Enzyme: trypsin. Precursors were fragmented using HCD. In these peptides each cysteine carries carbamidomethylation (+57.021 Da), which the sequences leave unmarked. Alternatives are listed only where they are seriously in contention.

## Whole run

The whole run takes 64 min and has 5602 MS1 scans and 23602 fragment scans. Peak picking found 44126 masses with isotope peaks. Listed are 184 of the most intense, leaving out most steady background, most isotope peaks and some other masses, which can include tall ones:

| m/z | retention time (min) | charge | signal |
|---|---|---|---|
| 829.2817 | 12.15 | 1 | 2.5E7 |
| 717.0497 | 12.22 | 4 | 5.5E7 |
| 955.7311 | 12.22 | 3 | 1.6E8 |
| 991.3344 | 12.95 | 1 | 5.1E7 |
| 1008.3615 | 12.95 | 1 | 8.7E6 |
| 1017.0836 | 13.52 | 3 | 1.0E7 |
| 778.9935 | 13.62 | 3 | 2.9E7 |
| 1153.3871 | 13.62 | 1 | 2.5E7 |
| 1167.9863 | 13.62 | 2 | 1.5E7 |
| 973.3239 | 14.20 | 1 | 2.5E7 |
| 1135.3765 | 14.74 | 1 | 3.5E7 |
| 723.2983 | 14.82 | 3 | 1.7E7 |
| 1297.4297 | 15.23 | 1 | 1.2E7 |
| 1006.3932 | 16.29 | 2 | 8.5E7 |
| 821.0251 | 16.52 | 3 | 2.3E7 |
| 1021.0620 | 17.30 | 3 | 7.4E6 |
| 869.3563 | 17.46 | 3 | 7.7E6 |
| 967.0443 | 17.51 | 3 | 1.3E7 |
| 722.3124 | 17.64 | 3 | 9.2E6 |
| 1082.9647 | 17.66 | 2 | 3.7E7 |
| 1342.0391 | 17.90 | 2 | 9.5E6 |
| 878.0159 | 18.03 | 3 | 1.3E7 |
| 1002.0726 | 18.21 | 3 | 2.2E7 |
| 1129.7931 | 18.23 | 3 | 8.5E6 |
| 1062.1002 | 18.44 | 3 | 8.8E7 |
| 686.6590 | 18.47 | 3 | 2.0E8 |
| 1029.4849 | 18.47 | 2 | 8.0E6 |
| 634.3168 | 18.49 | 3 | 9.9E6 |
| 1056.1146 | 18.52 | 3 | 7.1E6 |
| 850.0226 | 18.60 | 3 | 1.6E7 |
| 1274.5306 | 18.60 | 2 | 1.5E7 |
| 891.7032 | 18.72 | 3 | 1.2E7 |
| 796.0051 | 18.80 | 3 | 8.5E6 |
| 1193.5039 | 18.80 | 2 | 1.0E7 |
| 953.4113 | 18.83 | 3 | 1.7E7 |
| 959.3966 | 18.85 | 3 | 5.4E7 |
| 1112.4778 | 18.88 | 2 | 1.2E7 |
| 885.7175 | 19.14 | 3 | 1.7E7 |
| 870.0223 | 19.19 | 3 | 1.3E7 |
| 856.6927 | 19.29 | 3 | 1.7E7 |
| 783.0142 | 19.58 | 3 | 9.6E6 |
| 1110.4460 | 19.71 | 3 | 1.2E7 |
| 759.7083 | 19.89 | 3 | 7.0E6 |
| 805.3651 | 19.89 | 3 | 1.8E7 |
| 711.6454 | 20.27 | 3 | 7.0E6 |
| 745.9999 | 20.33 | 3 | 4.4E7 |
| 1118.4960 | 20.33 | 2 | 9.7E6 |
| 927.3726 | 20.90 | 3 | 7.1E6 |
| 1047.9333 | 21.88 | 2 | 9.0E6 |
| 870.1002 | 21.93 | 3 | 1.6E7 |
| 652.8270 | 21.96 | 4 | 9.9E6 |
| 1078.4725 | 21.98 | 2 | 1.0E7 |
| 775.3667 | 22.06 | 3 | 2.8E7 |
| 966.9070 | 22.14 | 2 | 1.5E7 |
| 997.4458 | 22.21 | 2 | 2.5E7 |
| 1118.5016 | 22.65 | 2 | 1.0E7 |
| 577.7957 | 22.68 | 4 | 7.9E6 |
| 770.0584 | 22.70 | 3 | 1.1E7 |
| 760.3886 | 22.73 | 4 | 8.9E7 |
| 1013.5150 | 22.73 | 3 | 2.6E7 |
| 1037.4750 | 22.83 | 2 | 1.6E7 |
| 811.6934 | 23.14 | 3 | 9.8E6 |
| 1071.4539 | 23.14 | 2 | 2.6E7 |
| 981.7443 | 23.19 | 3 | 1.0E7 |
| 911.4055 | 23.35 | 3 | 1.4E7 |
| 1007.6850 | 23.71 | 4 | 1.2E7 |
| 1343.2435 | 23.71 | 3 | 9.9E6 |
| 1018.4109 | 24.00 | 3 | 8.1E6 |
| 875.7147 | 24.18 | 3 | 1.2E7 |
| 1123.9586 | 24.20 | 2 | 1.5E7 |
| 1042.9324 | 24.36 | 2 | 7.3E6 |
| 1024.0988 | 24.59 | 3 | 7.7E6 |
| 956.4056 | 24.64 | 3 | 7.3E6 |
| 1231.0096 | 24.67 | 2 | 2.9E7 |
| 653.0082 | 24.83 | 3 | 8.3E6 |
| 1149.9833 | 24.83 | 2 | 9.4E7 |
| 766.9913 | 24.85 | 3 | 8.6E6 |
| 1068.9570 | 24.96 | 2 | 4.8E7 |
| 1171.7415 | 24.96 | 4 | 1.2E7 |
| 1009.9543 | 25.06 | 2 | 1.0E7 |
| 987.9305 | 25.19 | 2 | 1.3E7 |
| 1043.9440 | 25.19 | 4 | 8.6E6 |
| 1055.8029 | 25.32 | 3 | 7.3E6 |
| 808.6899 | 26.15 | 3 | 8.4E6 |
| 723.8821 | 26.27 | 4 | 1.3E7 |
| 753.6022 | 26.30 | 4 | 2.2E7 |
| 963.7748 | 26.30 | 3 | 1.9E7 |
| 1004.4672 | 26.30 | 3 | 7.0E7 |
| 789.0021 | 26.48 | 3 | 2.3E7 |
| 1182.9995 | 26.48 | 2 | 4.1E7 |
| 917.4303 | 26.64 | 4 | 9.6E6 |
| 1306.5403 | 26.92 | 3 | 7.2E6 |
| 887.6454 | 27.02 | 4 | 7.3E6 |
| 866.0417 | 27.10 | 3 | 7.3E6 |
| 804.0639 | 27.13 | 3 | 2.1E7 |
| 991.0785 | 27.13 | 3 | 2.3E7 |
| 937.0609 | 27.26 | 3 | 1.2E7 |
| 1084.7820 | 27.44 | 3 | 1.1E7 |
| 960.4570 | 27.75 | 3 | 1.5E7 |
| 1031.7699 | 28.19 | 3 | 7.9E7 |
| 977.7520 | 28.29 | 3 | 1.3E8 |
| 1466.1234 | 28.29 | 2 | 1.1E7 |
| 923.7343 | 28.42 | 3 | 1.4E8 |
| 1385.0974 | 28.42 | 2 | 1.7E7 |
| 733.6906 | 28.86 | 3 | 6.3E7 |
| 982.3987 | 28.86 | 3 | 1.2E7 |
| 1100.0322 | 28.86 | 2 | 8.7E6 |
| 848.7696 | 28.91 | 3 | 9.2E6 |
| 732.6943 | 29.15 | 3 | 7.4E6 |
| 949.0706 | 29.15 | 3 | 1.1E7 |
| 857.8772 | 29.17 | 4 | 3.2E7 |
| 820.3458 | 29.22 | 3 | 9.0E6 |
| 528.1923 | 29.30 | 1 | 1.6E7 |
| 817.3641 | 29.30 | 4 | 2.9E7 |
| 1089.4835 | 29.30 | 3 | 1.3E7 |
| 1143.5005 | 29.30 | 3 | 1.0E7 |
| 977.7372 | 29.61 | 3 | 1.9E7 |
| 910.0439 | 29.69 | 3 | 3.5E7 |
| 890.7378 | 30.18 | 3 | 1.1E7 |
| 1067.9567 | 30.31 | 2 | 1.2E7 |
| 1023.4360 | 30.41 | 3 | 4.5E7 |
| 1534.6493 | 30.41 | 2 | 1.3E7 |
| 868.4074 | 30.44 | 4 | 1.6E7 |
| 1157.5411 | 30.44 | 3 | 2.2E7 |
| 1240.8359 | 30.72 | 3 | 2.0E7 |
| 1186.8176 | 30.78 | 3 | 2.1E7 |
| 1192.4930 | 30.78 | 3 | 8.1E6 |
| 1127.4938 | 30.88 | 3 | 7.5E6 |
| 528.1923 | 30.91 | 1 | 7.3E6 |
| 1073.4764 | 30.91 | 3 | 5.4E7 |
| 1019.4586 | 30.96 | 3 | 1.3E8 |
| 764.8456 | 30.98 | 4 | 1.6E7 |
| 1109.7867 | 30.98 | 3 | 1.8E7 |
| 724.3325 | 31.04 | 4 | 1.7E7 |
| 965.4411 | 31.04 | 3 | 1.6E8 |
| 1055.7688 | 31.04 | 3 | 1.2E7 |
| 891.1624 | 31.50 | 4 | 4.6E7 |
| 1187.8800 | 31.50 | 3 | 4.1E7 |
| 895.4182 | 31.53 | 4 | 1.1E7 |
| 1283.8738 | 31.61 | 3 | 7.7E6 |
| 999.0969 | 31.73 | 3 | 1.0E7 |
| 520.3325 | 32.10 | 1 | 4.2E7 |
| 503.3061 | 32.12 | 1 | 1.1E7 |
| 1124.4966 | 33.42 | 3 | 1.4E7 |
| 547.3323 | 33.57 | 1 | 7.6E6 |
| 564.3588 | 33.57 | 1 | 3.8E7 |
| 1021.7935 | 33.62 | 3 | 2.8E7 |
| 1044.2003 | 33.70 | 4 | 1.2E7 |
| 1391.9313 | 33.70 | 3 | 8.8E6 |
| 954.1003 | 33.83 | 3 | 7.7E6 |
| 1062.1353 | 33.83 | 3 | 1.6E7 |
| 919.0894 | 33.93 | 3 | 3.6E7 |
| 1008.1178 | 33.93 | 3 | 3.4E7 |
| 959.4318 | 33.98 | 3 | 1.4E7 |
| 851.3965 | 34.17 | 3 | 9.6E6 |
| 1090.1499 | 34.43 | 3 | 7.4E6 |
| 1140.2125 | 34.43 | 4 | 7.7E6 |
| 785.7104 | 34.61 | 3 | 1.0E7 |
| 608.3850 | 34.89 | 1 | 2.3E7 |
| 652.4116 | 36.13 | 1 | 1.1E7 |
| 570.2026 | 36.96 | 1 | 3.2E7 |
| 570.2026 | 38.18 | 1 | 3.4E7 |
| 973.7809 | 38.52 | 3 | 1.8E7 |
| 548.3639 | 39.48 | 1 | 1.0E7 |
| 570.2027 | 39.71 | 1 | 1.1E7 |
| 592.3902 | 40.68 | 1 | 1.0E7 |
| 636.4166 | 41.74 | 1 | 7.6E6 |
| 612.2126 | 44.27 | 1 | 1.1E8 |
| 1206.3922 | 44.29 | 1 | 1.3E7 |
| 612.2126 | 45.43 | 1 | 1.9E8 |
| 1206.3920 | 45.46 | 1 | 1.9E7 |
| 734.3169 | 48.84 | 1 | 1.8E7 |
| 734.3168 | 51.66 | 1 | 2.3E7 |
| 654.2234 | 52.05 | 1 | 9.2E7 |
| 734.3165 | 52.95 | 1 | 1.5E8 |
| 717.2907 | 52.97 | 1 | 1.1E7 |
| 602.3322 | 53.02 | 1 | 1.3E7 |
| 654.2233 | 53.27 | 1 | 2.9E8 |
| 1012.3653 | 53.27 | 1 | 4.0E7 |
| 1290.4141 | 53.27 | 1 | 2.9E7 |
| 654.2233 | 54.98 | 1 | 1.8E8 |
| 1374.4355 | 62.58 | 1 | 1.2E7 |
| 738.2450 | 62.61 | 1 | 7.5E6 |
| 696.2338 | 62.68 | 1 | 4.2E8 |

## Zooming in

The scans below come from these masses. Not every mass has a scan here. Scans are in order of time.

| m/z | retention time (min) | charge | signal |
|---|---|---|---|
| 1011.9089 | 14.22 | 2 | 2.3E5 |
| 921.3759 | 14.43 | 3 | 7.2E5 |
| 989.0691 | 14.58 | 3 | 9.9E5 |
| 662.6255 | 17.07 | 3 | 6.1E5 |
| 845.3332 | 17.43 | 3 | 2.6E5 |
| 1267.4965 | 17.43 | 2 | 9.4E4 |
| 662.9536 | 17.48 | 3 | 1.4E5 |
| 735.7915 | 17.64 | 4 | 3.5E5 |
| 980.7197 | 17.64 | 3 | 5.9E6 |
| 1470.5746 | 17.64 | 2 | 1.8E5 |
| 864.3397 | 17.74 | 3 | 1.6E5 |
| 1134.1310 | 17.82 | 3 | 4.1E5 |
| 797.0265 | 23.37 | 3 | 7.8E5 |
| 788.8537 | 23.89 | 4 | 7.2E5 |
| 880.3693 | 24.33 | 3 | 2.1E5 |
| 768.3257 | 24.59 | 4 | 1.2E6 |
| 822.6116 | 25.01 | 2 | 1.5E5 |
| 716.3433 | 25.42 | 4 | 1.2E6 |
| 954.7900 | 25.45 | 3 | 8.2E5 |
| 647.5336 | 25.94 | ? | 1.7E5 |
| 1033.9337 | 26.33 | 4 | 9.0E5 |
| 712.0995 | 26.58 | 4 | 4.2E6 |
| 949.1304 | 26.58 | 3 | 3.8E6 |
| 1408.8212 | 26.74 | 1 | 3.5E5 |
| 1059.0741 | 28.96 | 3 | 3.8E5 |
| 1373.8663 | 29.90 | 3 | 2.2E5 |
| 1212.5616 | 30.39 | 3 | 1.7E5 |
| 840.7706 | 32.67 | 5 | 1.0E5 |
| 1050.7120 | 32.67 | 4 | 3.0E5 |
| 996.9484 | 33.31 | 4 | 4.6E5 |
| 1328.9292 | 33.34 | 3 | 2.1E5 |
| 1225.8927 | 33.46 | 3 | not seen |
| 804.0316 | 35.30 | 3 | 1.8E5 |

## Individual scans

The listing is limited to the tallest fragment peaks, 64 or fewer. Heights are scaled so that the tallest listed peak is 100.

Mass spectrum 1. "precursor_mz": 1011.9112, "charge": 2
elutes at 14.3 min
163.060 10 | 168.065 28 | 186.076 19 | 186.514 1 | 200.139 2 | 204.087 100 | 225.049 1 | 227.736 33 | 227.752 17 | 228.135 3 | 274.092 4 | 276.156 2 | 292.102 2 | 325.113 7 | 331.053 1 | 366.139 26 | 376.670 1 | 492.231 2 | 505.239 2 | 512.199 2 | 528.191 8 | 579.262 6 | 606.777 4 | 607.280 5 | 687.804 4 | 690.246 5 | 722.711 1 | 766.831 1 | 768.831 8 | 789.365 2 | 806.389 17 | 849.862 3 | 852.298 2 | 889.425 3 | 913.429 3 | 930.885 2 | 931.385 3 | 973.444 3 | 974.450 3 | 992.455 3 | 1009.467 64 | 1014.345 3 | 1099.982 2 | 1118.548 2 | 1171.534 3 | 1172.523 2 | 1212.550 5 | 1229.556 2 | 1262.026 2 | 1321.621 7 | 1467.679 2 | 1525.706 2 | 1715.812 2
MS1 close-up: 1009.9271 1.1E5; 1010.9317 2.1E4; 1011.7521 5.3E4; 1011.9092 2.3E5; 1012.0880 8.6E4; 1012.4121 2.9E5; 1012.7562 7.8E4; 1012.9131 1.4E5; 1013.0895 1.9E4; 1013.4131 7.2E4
Peptide call: NISSEEK with an N-glycan of about 1216 Da, composition not settled
How sure: fairly confident, 90%
Could also be: -
Peaks accounted for:
  276.156 y2
  492.231 y4
  579.262 y5
  228.135 b2
  200.139 a2
  168.065 oxonium HexNAc-2H2O
  186.076 oxonium HexNAc-H2O
  204.087 oxonium HexNAc
  366.139 oxonium HexHexNAc
  505.239 Y1^2+
  528.191 oxonium Hex2HexNAc
  606.777 Y2^2+
  687.804 Y3^2+
  768.831 Y4^2+
  806.389 Y0
  849.862 Y5^2+
  1009.467 Y1
  1212.550 Y2
  607.280 Y2^2+ M+1

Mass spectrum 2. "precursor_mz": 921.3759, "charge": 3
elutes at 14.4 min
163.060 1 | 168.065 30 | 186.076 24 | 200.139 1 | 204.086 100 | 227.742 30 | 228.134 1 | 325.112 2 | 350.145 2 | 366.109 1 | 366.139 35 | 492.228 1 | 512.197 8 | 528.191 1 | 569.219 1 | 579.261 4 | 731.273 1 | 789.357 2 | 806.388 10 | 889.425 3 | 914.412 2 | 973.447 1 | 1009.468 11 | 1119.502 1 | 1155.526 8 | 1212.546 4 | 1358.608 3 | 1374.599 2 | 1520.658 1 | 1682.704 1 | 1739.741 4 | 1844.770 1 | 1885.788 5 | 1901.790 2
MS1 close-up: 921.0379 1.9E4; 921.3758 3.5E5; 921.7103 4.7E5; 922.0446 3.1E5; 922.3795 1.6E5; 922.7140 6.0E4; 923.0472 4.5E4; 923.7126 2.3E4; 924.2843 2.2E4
Peptide call: NISSEEK plus an N-glycan near 1956 Da; its composition is open
How sure: fairly confident, 90%
Could also be: -
Peaks accounted for:
  492.228 y4
  579.261 y5
  228.134 b2
  200.139 a2
  168.065 oxonium HexNAc-2H2O
  186.076 oxonium HexNAc-H2O
  204.086 oxonium HexNAc
  366.139 oxonium HexHexNAc
  512.197 oxonium HexHexNAcFuc
  528.191 oxonium Hex2HexNAc
  806.388 Y0
  1009.468 Y1
  1155.526 Y1+Fuc
  1212.546 Y2
  1358.608 Y2+Fuc
  1374.599 Y3

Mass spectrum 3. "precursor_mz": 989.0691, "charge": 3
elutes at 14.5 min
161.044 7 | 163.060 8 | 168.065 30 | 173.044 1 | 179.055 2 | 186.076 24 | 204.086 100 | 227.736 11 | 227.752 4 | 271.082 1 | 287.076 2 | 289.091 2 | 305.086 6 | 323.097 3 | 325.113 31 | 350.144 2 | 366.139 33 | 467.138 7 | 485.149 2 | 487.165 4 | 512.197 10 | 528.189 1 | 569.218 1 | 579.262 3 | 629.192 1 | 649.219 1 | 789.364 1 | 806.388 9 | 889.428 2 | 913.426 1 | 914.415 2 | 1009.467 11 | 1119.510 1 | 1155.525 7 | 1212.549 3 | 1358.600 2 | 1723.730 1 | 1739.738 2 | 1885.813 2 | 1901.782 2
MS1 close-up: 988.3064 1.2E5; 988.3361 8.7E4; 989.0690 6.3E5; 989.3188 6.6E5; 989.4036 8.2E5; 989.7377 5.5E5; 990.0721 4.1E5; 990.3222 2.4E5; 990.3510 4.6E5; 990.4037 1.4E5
Peptide call: no reliable match

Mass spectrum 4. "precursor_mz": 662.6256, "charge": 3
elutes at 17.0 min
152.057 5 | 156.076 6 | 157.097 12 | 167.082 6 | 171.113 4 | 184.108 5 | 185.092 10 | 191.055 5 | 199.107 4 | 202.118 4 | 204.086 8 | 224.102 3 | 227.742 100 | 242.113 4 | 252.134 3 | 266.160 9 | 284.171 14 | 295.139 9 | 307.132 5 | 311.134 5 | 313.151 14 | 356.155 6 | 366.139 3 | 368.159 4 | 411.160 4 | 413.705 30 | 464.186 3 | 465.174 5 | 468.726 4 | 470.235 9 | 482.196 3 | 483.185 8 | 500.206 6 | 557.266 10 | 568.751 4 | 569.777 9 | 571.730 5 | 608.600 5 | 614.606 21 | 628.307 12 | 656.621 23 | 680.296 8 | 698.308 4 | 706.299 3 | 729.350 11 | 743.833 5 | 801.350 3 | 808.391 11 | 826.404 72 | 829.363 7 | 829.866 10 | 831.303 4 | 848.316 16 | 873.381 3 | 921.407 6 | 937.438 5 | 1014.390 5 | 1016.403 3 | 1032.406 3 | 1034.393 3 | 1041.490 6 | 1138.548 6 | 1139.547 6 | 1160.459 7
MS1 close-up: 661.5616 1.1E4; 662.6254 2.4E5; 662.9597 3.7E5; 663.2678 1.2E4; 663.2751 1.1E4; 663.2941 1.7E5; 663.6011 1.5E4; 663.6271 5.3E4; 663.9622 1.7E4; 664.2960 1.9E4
Peptide call: SGPSGNSCTPSQPTASGEHK
How sure: confident, 99%
Could also be: -
Peaks accounted for:
  284.171 y2
  470.235 y4
  557.266 y5
  628.307 y6
  729.350 y7
  826.404 y8
  413.705 y8^2+
  1041.490 y10
  1138.548 y11
  569.777 y11^2+
  743.833 y14^2+
  829.363 y16^2+
  921.407 y18^2+
  614.606 y18^3+
  242.113 b3
  500.206 b6
  848.316 b9
  1032.406 b11
  1160.459 b12
  266.160 y2-18
  808.391 y8-18
  937.438 y9-17
  468.726 y9-18^2+
  224.102 b3-18
  311.134 b4-18
  368.159 b5-18
  482.196 b6-18
  483.185 b6-17
  1014.390 b11-18
  656.621 precursor-18^3+
  157.097 internal PS-28
  167.082 internal PS-18
  171.113 internal TP-28
  185.092 internal PS
  199.107 internal TP
  295.139 internal PSQ-18
  313.151 internal PSQ
  356.155 internal PSGN
  411.160 internal SGEH
  829.866 y16^2+ M+1
  1139.547 y11 M+1

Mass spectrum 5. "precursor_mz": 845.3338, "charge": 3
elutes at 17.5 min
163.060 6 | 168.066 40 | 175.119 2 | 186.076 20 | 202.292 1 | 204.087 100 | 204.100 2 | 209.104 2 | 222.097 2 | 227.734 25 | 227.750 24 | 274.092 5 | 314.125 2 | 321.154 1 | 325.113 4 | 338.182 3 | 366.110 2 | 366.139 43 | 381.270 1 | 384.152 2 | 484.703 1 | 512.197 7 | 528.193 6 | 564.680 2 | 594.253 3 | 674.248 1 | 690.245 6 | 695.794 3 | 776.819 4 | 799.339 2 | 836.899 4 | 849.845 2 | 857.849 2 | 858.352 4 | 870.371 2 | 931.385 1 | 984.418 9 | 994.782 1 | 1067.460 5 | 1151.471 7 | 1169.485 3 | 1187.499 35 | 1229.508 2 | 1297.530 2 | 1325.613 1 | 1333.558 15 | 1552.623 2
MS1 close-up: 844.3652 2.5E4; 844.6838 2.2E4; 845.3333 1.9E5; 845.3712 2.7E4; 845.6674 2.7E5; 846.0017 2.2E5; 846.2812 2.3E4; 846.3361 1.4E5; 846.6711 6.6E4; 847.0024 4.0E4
Peptide call: NASNMEYR carrying about 1550 Da of N-glycan of unsettled composition
How sure: fairly confident, 90%
Could also be: -
Peaks accounted for:
  175.119 y1
  338.182 y2
  799.339 y6
  870.371 y7
  321.154 y2-17
  168.066 oxonium HexNAc-2H2O
  186.076 oxonium HexNAc-H2O
  204.087 oxonium HexNAc
  366.139 oxonium HexHexNAc
  512.197 oxonium HexHexNAcFuc
  528.193 oxonium Hex2HexNAc
  594.253 Y1^2+
  695.794 Y2^2+
  776.819 Y3^2+
  857.849 Y4^2+
  984.418 Y0
  1187.499 Y1
  1333.558 Y1+Fuc
  1552.623 Y3

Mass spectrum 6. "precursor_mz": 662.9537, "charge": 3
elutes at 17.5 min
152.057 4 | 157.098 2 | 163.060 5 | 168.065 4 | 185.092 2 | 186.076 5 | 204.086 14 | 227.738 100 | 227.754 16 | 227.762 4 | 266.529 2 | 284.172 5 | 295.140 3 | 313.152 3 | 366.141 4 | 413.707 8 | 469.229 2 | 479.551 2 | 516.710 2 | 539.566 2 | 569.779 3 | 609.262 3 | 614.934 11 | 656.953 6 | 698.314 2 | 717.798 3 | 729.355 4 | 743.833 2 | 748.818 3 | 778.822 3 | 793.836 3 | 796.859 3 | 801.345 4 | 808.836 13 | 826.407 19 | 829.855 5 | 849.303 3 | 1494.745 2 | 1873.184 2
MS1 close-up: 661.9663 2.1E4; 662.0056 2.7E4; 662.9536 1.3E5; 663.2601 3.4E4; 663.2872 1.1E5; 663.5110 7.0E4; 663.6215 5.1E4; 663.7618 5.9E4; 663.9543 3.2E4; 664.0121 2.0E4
Relative to scan 4, the neutral mass is about 0.98 Da heavier. The peaks in common include that scan's y2, y7, y8, y8^2+, y11^2+ and y14^2+. Shifted by that mass, divided by the ion's charge: that scan's b9 to 849.303, y16^2+ to 829.855, y18^3+ to 614.934.
Peptide call: SGPSGN[+0.9840]SCTPSQPTASGEHK
How sure: fairly confident, 90%
Could also be: -
Peaks accounted for:
  284.172 y2
  729.355 y7
  826.407 y8
  413.707 y8^2+
  569.779 y11^2+
  743.833 y14^2+
  801.345 y15^2+
  829.855 y16^2+
  614.934 y18^3+
  849.303 b9
  469.229 y9-17^2+
  656.953 precursor-18^3+
  295.140 internal PSQ-18
  313.152 internal PSQ

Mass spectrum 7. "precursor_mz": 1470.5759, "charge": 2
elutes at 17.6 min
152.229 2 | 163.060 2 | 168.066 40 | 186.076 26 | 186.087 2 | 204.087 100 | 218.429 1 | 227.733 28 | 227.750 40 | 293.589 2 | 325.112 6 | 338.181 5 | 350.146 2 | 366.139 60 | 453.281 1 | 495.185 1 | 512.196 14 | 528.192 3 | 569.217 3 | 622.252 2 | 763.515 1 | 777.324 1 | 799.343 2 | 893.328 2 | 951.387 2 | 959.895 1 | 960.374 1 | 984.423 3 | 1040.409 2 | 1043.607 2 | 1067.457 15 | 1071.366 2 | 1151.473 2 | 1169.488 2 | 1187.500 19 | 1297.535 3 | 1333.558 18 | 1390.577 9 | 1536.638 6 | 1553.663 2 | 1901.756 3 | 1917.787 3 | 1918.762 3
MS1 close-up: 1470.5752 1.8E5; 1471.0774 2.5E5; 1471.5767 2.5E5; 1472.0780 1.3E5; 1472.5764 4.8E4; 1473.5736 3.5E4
Peptide call: NASNMEYR plus an N-glycan near 1956 Da; its composition is open
How sure: fairly confident, 90%
Could also be: -
Peaks accounted for:
  338.181 y2
  799.343 y6
  186.087 b2
  168.066 oxonium HexNAc-2H2O
  186.076 oxonium HexNAc-H2O
  204.087 oxonium HexNAc
  366.139 oxonium HexHexNAc
  512.196 oxonium HexHexNAcFuc
  528.192 oxonium Hex2HexNAc
  984.423 Y0
  1187.500 Y1
  1333.558 Y1+Fuc
  1390.577 Y2
  1536.638 Y2+Fuc

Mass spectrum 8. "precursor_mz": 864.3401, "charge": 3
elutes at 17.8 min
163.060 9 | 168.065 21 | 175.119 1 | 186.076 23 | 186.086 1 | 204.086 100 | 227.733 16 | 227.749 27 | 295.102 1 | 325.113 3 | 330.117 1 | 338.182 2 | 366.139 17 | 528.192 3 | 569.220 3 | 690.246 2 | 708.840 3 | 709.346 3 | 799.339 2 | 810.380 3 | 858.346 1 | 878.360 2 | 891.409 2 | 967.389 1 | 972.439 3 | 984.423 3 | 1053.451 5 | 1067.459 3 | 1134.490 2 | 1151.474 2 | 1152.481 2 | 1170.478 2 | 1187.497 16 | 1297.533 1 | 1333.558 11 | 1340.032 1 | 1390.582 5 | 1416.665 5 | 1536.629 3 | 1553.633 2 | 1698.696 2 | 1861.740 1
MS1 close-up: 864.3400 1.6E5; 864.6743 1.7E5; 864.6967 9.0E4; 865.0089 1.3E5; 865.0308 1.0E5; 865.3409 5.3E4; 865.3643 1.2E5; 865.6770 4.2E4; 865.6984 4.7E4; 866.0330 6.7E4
Peptide call: N[+1606.5867]ASNMEYR
How sure: fairly confident, 90%
Could also be: -
Peaks accounted for:
  175.119 y1
  338.182 y2
  799.339 y6
  186.086 b2
  168.065 oxonium HexNAc-2H2O
  186.076 oxonium HexNAc-H2O
  204.086 oxonium HexNAc
  366.139 oxonium HexHexNAc
  528.192 oxonium Hex2HexNAc
  984.423 Y0
  1187.497 Y1
  1333.558 Y1+Fuc
  1390.582 Y2
  1536.629 Y2+Fuc

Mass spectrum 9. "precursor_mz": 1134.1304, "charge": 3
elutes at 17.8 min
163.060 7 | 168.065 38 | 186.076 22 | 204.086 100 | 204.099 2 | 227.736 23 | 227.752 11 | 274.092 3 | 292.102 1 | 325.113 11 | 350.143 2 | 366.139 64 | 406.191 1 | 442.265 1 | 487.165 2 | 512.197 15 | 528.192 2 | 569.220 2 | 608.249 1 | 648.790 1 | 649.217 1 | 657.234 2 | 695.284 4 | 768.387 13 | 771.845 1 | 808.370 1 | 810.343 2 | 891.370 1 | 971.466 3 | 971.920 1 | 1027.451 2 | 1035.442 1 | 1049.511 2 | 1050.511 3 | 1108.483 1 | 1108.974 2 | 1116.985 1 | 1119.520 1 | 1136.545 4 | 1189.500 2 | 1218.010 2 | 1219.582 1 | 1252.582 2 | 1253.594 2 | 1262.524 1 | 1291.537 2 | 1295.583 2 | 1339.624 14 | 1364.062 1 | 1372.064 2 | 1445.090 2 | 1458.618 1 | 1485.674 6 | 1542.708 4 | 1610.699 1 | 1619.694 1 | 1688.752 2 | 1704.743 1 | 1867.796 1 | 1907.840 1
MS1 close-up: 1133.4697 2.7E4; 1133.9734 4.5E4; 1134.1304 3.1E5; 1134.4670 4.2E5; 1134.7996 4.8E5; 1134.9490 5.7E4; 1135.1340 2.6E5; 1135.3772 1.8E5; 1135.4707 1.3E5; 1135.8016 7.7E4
Peptide call: ITN[+2262.8143]ISSDDSGK at M+1
How sure: fairly confident, 90%
Could also be: -
Peaks accounted for:
  406.191 y4
  608.249 y6
  695.284 y7
  808.370 y8
  442.265 b4
  168.065 oxonium HexNAc-2H2O
  186.076 oxonium HexNAc-H2O
  204.086 oxonium HexNAc
  274.092 oxonium NeuAc-H2O
  292.102 oxonium NeuAc
  366.139 oxonium HexHexNAc
  512.197 oxonium HexHexNAcFuc
  528.192 oxonium Hex2HexNAc
  657.234 oxonium HexHexNAcNeuAc
  771.845 Y2^2+
  1136.545 Y0
  1339.624 Y1
  1485.674 Y1+Fuc
  1542.708 Y2
  1688.752 Y2+Fuc
  1704.743 Y3

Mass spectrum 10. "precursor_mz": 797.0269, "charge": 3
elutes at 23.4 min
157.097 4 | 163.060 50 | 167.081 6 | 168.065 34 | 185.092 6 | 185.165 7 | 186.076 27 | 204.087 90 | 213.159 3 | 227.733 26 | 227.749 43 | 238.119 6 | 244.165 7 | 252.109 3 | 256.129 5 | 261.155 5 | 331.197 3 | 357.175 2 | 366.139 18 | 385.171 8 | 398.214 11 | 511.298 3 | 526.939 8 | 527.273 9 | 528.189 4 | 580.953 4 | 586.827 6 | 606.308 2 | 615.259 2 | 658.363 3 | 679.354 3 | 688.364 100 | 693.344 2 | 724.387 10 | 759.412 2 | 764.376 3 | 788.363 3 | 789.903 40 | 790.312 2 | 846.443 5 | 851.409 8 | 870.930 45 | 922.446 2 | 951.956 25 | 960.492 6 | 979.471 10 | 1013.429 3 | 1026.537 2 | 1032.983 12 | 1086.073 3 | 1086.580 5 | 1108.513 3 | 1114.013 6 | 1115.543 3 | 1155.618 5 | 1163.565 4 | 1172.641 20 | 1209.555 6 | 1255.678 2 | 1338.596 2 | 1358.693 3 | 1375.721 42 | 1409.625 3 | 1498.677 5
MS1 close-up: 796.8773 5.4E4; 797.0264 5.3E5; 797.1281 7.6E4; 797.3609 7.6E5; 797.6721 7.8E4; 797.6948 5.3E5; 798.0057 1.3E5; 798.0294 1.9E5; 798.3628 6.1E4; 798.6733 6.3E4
Peptide call: LVN[+1216.4229]STFLHNK
How sure: fairly confident, 90%
Could also be: -
Peaks accounted for:
  261.155 y2
  398.214 y3
  511.298 y4
  658.363 y5
  759.412 y6
  846.443 y7
  960.492 y8
  213.159 b2
  1026.537 b9
  185.165 a2
  168.065 oxonium HexNAc-2H2O
  186.076 oxonium HexNAc-H2O
  204.087 oxonium HexNAc
  366.139 oxonium HexHexNAc
  526.939 Y2^3+
  528.189 oxonium Hex2HexNAc
  580.953 Y3^3+
  586.827 Y0^2+
  688.364 Y1^2+
  789.903 Y2^2+
  870.930 Y3^2+
  951.956 Y4^2+
  1032.983 Y5^2+
  1172.641 Y0
  1375.721 Y1
  252.109 internal HN
  527.273 Y2^3+ M+1

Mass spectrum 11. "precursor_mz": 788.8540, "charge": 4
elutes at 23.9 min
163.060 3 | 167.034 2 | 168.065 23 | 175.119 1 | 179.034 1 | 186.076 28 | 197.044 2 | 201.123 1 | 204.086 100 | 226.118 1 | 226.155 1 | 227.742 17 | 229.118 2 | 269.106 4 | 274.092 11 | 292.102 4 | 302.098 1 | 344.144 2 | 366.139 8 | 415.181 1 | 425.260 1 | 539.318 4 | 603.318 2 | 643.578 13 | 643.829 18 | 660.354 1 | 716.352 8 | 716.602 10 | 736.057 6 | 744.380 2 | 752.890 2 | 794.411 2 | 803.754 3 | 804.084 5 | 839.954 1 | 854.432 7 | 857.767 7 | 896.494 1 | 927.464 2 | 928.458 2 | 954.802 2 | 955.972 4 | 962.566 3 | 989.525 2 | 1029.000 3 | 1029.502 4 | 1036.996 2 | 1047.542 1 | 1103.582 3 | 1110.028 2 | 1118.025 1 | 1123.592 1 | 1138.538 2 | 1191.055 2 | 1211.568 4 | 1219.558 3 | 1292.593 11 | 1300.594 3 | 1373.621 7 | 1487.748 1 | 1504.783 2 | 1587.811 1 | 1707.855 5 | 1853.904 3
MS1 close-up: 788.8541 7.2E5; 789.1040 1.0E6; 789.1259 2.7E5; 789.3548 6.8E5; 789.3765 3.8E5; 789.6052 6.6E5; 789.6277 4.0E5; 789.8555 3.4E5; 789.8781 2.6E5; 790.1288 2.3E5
Peptide call: MHLNGSNVQVLHR, glycosylated (about 1648 Da of glycan, composition uncertain)
How sure: fairly confident, 90%
Could also be: -
Peaks accounted for:
  175.119 y1
  425.260 y3
  1123.592 y10
  269.106 b2
  168.065 oxonium HexNAc-2H2O
  186.076 oxonium HexNAc-H2O
  204.086 oxonium HexNAc
  366.139 oxonium HexHexNAc
  752.890 Y0^2+
  854.432 Y1^2+
  927.464 Y1+Fuc^2+
  955.972 Y2^2+
  1029.000 Y2+Fuc^2+
  1036.996 Y3^2+
  1118.025 Y4^2+
  1504.783 Y0
  1707.855 Y1
  1853.904 Y1+Fuc
  1029.502 Y2+Fuc^2+ M+1

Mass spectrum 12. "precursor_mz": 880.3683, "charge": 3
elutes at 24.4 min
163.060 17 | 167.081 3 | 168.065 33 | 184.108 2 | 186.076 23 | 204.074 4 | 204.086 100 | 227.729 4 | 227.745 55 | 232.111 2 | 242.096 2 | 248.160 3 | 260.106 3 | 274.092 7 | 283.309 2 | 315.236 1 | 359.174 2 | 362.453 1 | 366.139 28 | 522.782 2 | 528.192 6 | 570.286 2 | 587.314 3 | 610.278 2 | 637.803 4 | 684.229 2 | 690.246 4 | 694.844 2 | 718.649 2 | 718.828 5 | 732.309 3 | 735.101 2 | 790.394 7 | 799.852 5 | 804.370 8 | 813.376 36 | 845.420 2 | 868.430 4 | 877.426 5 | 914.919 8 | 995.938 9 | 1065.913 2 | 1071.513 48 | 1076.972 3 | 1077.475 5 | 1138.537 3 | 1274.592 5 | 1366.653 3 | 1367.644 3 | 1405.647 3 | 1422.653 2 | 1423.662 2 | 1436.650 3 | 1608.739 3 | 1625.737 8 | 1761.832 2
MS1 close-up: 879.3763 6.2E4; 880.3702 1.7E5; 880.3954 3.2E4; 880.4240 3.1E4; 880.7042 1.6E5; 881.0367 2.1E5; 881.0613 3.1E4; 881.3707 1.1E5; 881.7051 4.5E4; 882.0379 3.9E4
Peptide call: QMVENFSPNQTK with an N-glycan of composition HexNAc2Hex5 (+1216.423 Da) (unlocalised)
How sure: fairly confident, 90%
Could also be: -
Peaks accounted for:
  248.160 y2
  587.314 y5
  260.106 b2
  359.174 b3
  570.286 y5-17
  242.096 b2-18
  732.309 b6-17
  232.111 a2
  168.065 oxonium HexNAc-2H2O
  186.076 oxonium HexNAc-H2O
  204.086 oxonium HexNAc
  366.139 oxonium HexHexNAc
  528.192 oxonium Hex2HexNAc
  610.278 Y2^3+
  813.376 Y1^2+
  914.919 Y2^2+
  995.938 Y3^2+
  1076.972 Y4^2+
  1422.653 Y0
  1625.737 Y1
  1077.475 Y4^2+ M+1
  1423.662 Y0 M+1

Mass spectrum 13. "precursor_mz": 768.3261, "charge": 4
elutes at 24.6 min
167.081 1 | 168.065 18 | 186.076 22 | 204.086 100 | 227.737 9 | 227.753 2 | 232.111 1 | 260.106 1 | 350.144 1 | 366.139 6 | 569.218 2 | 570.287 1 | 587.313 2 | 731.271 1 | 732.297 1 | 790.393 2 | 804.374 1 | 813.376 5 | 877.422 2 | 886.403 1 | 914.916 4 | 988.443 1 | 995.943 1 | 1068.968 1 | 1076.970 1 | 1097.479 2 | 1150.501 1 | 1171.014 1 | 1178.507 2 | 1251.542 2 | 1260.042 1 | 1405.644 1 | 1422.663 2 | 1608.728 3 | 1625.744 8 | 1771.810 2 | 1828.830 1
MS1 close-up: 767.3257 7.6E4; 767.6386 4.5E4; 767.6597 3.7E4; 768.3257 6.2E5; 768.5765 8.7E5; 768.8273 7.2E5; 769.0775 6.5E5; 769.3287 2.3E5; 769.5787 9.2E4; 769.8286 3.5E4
Peptide call: unidentified

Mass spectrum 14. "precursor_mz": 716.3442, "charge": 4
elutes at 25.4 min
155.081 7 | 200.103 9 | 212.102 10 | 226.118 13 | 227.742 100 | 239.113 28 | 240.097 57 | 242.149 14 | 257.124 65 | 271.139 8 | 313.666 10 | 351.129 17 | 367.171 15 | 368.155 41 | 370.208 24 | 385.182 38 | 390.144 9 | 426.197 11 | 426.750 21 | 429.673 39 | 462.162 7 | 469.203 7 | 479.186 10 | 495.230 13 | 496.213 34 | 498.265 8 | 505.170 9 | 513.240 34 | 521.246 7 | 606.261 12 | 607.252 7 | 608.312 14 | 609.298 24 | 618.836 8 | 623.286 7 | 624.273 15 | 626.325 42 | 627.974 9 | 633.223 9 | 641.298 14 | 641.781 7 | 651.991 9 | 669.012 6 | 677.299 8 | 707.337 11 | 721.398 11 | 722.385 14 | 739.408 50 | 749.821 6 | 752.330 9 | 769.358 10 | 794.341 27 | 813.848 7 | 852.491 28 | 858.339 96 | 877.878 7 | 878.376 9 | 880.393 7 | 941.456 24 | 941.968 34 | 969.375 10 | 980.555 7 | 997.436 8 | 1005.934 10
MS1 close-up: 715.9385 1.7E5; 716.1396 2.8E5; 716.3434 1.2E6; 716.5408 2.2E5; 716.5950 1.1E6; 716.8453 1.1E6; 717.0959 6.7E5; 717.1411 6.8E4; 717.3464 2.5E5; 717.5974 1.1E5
Peptide call: QQQQLLIQQQQQQQQQPQQN[+0.9840]HM[+15.9949]S
How sure: fairly confident, 90%
Could also be: -
Peaks accounted for:
  390.144 y3
  505.170 y4
  633.223 y5
  858.339 y7
  429.673 y7^2+
  749.821 y12^2+
  813.848 y13^2+
  877.878 y14^2+
  1005.934 y16^2+
  257.124 b2
  385.182 b3
  513.240 b4
  626.325 b5
  739.408 b6
  852.491 b7
  980.555 b8
  794.341 y7-64
  969.375 y8-17
  239.113 b2-18
  240.097 b2-17
  367.171 b3-18
  368.155 b3-17
  495.230 b4-18
  496.213 b4-17
  608.312 b5-18
  609.298 b5-17
  721.398 b6-18
  722.385 b6-17
  226.118 internal QP
  242.149 internal QL
  370.208 internal QQL
  469.203 internal PQQN[+0.9840]
  498.265 internal QQQL
  606.261 internal PQQN[+0.9840]H
  878.376 y14^2+ M+1

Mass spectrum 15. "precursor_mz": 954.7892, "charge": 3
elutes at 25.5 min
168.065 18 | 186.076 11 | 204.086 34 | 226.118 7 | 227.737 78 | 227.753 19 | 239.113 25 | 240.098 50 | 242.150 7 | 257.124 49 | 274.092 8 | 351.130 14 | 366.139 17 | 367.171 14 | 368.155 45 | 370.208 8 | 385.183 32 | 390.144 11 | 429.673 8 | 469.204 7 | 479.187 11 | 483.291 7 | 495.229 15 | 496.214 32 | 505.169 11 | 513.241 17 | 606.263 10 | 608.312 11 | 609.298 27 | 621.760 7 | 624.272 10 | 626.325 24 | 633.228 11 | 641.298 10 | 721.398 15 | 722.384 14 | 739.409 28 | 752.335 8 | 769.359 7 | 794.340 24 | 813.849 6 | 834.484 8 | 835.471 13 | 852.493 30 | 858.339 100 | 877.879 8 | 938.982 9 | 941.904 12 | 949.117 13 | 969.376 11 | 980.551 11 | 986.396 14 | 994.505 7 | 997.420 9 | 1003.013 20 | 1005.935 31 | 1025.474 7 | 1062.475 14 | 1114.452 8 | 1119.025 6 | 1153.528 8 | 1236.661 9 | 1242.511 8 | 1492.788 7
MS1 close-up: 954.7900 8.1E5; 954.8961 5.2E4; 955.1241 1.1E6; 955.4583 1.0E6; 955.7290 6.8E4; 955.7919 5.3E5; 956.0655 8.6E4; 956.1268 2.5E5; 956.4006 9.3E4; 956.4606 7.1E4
Same neutral mass as scan 14, in a different charge state and at about the same time. Recurring here: that scan's y3, y4, y5, y7, y7^2+, y13^2+, y14^2+ and y16^2+.
Peptide call: QQQQLLIQQQQQQQQQPQQN[+0.9840]HM[+15.9949]S
How sure: fairly confident, 95%
Could also be: -
Peaks accounted for:
  390.144 y3
  505.169 y4
  633.228 y5
  858.339 y7
  429.673 y7^2+
  986.396 y8
  1114.452 y9
  1242.511 y10
  621.760 y10^2+
  813.849 y13^2+
  877.879 y14^2+
  941.904 y15^2+
  1005.935 y16^2+
  1062.475 y17^2+
  1119.025 y18^2+
  257.124 b2
  385.183 b3
  513.241 b4
  626.325 b5
  739.409 b6
  852.493 b7
  980.551 b8
  1236.661 b10
  1492.788 b12
  794.340 y7-64
  969.376 y8-17
  997.420 y16-17^2+
  239.113 b2-18
  240.098 b2-17
  367.171 b3-18
  368.155 b3-17
  495.229 b4-18
  496.214 b4-17
  608.312 b5-18
  609.298 b5-17
  721.398 b6-18
  722.384 b6-17
  834.484 b7-18
  835.471 b7-17
  949.117 precursor-17^3+
  226.118 internal QP
  242.150 internal QL
  370.208 internal QQL
  469.204 internal PQQN[+0.9840]
  483.291 internal QQLL
  606.263 internal PQQN[+0.9840]H

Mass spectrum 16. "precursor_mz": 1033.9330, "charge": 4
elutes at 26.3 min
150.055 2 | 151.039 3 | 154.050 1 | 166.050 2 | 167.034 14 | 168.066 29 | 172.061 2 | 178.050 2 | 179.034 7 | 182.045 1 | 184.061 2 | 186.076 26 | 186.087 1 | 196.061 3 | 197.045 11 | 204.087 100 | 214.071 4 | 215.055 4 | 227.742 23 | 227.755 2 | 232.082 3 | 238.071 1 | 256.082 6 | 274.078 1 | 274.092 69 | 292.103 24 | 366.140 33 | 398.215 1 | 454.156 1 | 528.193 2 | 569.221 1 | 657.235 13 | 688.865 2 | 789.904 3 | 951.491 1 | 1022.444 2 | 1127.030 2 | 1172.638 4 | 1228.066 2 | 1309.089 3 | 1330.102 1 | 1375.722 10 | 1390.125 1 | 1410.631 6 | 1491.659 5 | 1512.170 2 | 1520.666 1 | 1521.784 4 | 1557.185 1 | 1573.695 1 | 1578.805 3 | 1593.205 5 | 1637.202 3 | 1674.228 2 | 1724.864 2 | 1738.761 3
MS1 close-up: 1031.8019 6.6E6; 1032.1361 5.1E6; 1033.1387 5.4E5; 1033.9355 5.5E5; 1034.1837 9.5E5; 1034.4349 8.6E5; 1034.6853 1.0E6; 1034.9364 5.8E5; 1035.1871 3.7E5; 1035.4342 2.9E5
Peptide call: no confident match

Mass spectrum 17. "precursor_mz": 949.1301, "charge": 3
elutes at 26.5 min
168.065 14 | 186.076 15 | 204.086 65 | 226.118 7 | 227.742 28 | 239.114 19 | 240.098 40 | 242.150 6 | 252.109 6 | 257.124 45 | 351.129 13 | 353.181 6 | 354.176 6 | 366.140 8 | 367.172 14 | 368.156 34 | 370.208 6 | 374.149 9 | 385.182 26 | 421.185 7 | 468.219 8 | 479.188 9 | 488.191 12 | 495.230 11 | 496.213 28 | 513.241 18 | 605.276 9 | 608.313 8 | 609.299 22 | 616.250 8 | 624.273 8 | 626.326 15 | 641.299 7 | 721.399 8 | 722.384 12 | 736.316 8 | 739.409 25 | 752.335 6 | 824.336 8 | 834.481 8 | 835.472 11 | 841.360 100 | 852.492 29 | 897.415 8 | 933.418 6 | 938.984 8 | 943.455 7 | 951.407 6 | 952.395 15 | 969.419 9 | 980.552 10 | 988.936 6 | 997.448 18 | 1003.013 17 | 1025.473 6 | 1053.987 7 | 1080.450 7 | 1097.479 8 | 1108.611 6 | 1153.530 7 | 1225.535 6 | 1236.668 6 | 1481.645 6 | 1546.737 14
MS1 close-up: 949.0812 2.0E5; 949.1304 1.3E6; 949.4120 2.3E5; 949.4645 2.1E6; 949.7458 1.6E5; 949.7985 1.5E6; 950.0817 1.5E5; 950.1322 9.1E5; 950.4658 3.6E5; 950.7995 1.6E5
Against scan 15, this peptide measures about 16.98 Da lighter. The peaks in common include that scan's b2, b3, b4, b5, b6, b7, b8 and b10. Moved by the same mass, divided by the ion's charge: scan 15's y4 to 488.191, y5 to 616.250, y7 to 841.360, y7^2+ to 421.185, y8 to 969.419.
Peptide call: QQQQLLIQQQQQQQQQPQQNHMS
How sure: confident, 99%
Could also be: -
Peaks accounted for:
  374.149 y3
  488.191 y4
  616.250 y5
  841.360 y7
  421.185 y7^2+
  969.419 y8
  1097.479 y9
  1225.535 y10
  1481.645 y12
  933.418 y15^2+
  997.448 y16^2+
  1053.987 y17^2+
  257.124 b2
  385.182 b3
  513.241 b4
  626.326 b5
  739.409 b6
  852.492 b7
  980.552 b8
  1108.611 b9
  1236.668 b10
  824.336 y7-17
  951.407 y8-18
  952.395 y8-17
  1080.450 y9-17
  988.936 y16-17^2+
  239.114 b2-18
  240.098 b2-17
  367.172 b3-18
  368.156 b3-17
  495.230 b4-18
  496.213 b4-17
  608.313 b5-18
  609.299 b5-17
  721.399 b6-18
  722.384 b6-17
  834.481 b7-18
  835.472 b7-17
  943.455 precursor-17^3+
  226.118 internal QP
  242.150 internal QL
  252.109 internal NH
  354.176 internal QQP
  370.208 internal QQL
  468.219 internal PQQN
  605.276 internal PQQNH
  736.316 internal PQQNHM

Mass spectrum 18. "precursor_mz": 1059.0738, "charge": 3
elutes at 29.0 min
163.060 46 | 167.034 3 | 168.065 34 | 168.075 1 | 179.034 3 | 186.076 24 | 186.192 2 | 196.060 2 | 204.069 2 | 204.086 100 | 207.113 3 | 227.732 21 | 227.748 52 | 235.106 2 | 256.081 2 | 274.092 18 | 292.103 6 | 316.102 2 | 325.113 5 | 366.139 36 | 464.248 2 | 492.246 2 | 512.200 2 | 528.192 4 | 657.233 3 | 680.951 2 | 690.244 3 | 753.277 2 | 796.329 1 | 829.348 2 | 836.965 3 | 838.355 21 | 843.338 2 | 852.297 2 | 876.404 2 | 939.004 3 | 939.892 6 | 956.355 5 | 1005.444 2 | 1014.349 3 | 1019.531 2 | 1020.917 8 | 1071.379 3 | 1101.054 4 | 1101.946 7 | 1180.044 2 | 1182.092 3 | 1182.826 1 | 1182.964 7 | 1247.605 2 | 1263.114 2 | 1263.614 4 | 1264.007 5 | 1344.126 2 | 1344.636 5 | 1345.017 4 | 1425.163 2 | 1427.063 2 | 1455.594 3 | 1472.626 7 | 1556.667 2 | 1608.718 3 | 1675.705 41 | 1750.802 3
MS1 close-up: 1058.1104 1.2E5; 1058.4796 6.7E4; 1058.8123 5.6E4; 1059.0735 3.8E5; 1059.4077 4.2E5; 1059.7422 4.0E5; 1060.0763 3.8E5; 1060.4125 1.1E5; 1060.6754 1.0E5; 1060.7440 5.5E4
Peptide call: SFSGLLDCGNCSR plus an N-glycan near 1703 Da; its composition is open
How sure: fairly confident, 90%
Could also be: -
Peaks accounted for:
  753.277 y6
  235.106 b2
  492.246 b5
  207.113 a2
  464.248 a5
  168.065 oxonium HexNAc-2H2O
  186.076 oxonium HexNAc-H2O
  204.086 oxonium HexNAc
  366.139 oxonium HexHexNAc
  528.192 oxonium Hex2HexNAc
  680.951 Y3^3+
  838.355 Y1^2+
  939.892 Y2^2+
  1020.917 Y3^2+
  1101.946 Y4^2+
  1182.964 Y5^2+
  1472.626 Y0
  1675.705 Y1

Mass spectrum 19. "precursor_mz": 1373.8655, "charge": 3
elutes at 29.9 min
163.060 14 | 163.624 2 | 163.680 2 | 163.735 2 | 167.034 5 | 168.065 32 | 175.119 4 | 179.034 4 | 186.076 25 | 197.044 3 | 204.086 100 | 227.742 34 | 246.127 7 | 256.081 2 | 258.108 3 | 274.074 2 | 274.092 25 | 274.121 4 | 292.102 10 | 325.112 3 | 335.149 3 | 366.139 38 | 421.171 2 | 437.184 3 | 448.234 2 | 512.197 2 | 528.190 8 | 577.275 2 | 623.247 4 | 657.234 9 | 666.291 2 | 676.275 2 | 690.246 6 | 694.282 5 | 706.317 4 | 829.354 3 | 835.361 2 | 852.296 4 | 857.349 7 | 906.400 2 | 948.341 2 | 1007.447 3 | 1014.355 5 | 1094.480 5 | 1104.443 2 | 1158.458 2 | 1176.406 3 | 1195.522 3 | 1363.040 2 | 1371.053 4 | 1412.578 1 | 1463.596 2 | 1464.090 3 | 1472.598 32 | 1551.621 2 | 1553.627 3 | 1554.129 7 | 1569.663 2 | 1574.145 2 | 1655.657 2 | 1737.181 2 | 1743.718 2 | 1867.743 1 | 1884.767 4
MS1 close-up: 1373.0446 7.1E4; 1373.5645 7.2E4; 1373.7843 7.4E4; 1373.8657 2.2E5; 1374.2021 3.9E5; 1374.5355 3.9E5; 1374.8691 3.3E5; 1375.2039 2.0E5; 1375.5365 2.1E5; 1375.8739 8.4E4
Peptide call: CLYGEAYPSCSSGNTSTAEEELCR with an N-glycan of about 1378 Da, composition not settled
How sure: fairly confident, 90%
Could also be: -
Peaks accounted for:
  175.119 y1
  335.149 y2
  448.234 y3
  577.275 y4
  706.317 y5
  835.361 y6
  906.400 y7
  1007.447 y8
  1094.480 y9
  1195.522 y10
  1884.767 y17
  274.121 b2
  437.184 b3
  623.247 b5
  694.282 b6
  857.349 b7
  1867.743 y17-17
  676.275 b6-18
  246.127 a2
  666.291 a6
  829.354 a7
  168.065 oxonium HexNAc-2H2O
  186.076 oxonium HexNAc-H2O
  204.086 oxonium HexNAc
  366.139 oxonium HexHexNAc
  528.190 oxonium Hex2HexNAc
  1371.053 Y0^2+
  1472.598 Y1^2+
  1574.145 Y2^2+
  258.108 internal GEA
  421.171 internal YGEA

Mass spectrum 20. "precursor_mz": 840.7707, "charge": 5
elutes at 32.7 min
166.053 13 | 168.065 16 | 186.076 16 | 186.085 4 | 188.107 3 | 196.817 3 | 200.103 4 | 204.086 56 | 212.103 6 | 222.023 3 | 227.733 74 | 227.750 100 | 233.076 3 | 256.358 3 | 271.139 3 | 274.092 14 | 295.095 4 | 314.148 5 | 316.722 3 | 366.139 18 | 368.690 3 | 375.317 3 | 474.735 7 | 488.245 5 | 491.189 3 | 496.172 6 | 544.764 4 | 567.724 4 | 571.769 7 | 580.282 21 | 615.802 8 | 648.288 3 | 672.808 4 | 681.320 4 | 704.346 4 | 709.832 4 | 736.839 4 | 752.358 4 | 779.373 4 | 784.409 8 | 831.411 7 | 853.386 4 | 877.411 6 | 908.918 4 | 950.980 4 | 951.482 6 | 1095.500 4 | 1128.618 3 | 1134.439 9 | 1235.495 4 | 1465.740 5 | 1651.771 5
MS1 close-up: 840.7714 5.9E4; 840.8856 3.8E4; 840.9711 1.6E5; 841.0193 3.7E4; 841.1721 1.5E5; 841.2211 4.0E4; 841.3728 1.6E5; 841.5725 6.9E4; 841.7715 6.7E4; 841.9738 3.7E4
Peptide call: NPHVQQAAQNAAMGAAQGAMNQPQTQYSATPNYTYSNEM[+15.9949]
How sure: fairly confident, 90%
Could also be: -
Peaks accounted for:
  166.053 y1
  295.095 y2
  496.172 y4
  1134.439 y9
  1235.495 y10
  212.103 b2
  704.346 b6
  544.764 b10^2+
  580.282 b11^2+
  615.802 b12^2+
  681.320 b13^2+
  709.832 b14^2+
  908.918 b19^2+
  1095.500 b22^2+
  571.769 b11-17^2+
  672.808 b13-17^2+
  736.839 b15-17^2+
  200.103 internal GAA
  271.139 internal QAA
  314.148 internal AQN

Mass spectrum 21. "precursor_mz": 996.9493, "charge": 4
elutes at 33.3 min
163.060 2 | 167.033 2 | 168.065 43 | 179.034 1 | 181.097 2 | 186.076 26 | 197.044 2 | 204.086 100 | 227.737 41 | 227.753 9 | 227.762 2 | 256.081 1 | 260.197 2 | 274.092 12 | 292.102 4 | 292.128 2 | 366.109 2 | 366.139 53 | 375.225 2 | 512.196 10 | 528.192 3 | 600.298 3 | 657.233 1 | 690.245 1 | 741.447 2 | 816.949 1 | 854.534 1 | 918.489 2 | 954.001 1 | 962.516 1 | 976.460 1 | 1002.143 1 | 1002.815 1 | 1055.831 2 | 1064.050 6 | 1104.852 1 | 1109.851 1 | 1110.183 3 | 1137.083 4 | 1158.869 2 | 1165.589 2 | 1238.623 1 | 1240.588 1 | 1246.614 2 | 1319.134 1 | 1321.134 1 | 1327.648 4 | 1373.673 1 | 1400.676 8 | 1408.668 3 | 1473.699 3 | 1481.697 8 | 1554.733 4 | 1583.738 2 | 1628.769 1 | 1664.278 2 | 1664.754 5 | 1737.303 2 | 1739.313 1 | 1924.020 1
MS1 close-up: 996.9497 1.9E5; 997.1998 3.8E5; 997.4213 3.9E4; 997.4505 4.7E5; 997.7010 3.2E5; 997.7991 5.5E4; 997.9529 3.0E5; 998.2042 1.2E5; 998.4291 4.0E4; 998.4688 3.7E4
Peptide call: YQPIN[+2059.7349]STHELGPLVDLK at M+1
How sure: fairly confident, 90%
Could also be: -
Peaks accounted for:
  260.197 y2
  375.225 y3
  741.447 y7
  854.534 y8
  816.949 y15^2+
  292.128 b2
  1240.588 b11
  168.065 oxonium HexNAc-2H2O
  186.076 oxonium HexNAc-H2O
  204.086 oxonium HexNAc
  274.092 oxonium NeuAc-H2O
  292.102 oxonium NeuAc
  366.139 oxonium HexHexNAc
  512.196 oxonium HexHexNAcFuc
  528.192 oxonium Hex2HexNAc
  657.233 oxonium HexHexNAcNeuAc
  962.516 Y0^2+
  1064.050 Y1^2+
  1137.083 Y1+Fuc^2+
  1165.589 Y2^2+
  1238.623 Y2+Fuc^2+
  1246.614 Y3^2+
  1327.648 Y4^2+
  1408.668 Y5^2+
  1924.020 Y0

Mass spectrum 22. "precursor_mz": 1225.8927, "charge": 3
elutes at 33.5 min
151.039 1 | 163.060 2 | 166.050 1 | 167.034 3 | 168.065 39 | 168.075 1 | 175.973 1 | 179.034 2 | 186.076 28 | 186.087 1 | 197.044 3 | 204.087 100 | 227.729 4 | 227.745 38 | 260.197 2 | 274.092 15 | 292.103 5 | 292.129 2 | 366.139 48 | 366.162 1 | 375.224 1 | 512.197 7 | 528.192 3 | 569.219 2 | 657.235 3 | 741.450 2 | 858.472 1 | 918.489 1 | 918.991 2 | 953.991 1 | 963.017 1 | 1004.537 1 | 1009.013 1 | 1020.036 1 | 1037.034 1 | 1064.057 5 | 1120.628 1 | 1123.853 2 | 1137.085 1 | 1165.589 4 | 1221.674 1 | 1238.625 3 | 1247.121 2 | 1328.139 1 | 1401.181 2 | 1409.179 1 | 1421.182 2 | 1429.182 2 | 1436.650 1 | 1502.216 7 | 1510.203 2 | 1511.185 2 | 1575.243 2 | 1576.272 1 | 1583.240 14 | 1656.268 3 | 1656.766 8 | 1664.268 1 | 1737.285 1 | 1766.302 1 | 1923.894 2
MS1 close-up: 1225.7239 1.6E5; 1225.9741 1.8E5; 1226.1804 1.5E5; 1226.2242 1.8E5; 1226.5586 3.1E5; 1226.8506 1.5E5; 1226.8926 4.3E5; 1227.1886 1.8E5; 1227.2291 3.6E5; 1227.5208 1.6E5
Peptide call: YQPINSTHELGPLVDLK, glycosylated (about 1752 Da of glycan, composition uncertain)
How sure: fairly confident, 90%
Could also be: -
Peaks accounted for:
  260.197 y2
  375.224 y3
  741.450 y7
  1120.628 y10
  1221.674 y11
  292.129 b2
  168.065 oxonium HexNAc-2H2O
  186.076 oxonium HexNAc-H2O
  204.087 oxonium HexNAc
  274.092 oxonium NeuAc-H2O
  292.103 oxonium NeuAc
  366.139 oxonium HexHexNAc
  528.192 oxonium Hex2HexNAc
  657.235 oxonium HexHexNAcNeuAc
  1064.057 Y1^2+
  1165.589 Y2^2+

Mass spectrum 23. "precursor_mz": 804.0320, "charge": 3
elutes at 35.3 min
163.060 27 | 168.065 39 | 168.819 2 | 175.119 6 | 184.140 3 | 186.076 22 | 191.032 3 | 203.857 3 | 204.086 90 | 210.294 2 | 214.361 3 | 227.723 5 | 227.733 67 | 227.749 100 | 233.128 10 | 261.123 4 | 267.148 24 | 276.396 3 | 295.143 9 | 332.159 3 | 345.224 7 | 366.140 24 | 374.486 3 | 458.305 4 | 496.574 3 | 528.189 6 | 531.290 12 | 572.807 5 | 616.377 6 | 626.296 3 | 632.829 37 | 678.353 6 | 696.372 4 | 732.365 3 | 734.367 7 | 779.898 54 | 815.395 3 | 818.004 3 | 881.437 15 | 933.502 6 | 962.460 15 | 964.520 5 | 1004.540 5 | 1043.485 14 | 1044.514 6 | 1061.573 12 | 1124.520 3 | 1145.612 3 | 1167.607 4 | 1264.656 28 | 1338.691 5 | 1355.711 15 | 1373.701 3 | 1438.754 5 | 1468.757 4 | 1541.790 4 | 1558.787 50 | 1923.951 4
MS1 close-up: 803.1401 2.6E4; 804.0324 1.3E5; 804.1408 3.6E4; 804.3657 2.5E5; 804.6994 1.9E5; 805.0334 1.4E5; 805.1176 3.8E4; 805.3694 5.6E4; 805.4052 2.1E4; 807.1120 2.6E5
Peptide call: FFPYAN[+1054.3700]GTLGIR
How sure: fairly confident, 90%
Could also be: -
Peaks accounted for:
  175.119 y1
  345.224 y3
  458.305 y4
  616.377 y6
  964.520 y9
  1061.573 y10
  531.290 y10^2+
  295.143 b2
  626.296 b5
  267.148 a2
  168.065 oxonium HexNAc-2H2O
  186.076 oxonium HexNAc-H2O
  204.086 oxonium HexNAc
  366.140 oxonium HexHexNAc
  528.189 oxonium Hex2HexNAc
  678.353 Y0^2+
  779.898 Y1^2+
  881.437 Y2^2+
  962.460 Y3^2+
  1043.485 Y4^2+
  1124.520 Y5^2+
  1355.711 Y0
  1558.787 Y1
  233.128 internal PY-28
  261.123 internal PY
  332.159 internal PYA

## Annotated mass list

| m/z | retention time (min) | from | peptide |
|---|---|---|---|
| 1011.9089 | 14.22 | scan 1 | NISSEEK plus an N-glycan near 1216 Da; its composition is open |
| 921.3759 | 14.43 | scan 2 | NISSEEK plus an N-glycan near 1956 Da; its composition is open |
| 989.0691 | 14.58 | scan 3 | unassigned |
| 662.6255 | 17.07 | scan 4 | SGPSGNSCTPSQPTASGEHK |
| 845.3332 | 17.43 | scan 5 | NASNMEYR carrying about 1550 Da of N-glycan of unsettled composition |
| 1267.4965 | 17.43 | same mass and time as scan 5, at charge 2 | NASNMEYR plus an N-glycan near 1550 Da; its composition is open |
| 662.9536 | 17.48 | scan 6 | SGPSGN[+0.9840]SCTPSQPTASGEHK |
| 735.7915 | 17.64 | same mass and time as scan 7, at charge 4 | NASNMEYR carrying about 1956 Da of N-glycan of unsettled composition |
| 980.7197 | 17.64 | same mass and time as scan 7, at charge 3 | NASNMEYR plus an N-glycan near 1956 Da; its composition is open |
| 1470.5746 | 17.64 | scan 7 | NASNMEYR carrying about 1956 Da of N-glycan of unsettled composition |
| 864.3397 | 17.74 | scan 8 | N[+1606.5867]ASNMEYR |
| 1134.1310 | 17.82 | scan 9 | ITN[+2262.8143]ISSDDSGK at M+1 |
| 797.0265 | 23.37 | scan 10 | LVN[+1216.4229]STFLHNK |
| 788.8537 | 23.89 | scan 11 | MHLNGSNVQVLHR plus an N-glycan near 1648 Da; its composition is open |
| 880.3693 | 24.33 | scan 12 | QMVENFSPNQTK with an N-glycan of composition HexNAc2Hex5 (+1216.423 Da) (unlocalised) |
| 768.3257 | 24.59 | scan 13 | unassigned |
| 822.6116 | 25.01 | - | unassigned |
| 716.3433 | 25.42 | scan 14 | QQQQLLIQQQQQQQQQPQQN[+0.9840]HM[+15.9949]S |
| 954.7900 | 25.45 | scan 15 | QQQQLLIQQQQQQQQQPQQN[+0.9840]HM[+15.9949]S |
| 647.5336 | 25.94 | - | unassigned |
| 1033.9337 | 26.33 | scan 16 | unassigned |
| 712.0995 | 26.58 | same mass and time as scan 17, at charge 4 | QQQQLLIQQQQQQQQQPQQNHMS |
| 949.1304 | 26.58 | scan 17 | QQQQLLIQQQQQQQQQPQQNHMS |
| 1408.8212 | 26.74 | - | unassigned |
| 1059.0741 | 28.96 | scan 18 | SFSGLLDCGNCSR with an N-glycan of about 1703 Da, composition not settled |
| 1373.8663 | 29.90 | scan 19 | CLYGEAYPSCSSGNTSTAEEELCR carrying about 1378 Da of N-glycan of unsettled composition |
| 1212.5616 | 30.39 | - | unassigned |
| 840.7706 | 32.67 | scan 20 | NPHVQQAAQNAAMGAAQGAMNQPQTQYSATPNYTYSNEM[+15.9949] |
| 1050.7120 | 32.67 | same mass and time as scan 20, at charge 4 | NPHVQQAAQNAAMGAAQGAMNQPQTQYSATPNYTYSNEM[+15.9949] |
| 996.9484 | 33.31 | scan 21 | YQPIN[+2059.7349]STHELGPLVDLK at M+1 |
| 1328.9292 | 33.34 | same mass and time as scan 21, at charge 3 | YQPIN[+2059.7349]STHELGPLVDLK at M+1 |
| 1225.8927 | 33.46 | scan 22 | YQPINSTHELGPLVDLK carrying about 1752 Da of N-glycan of unsettled composition |
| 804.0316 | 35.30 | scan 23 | FFPYAN[+1054.3700]GTLGIR |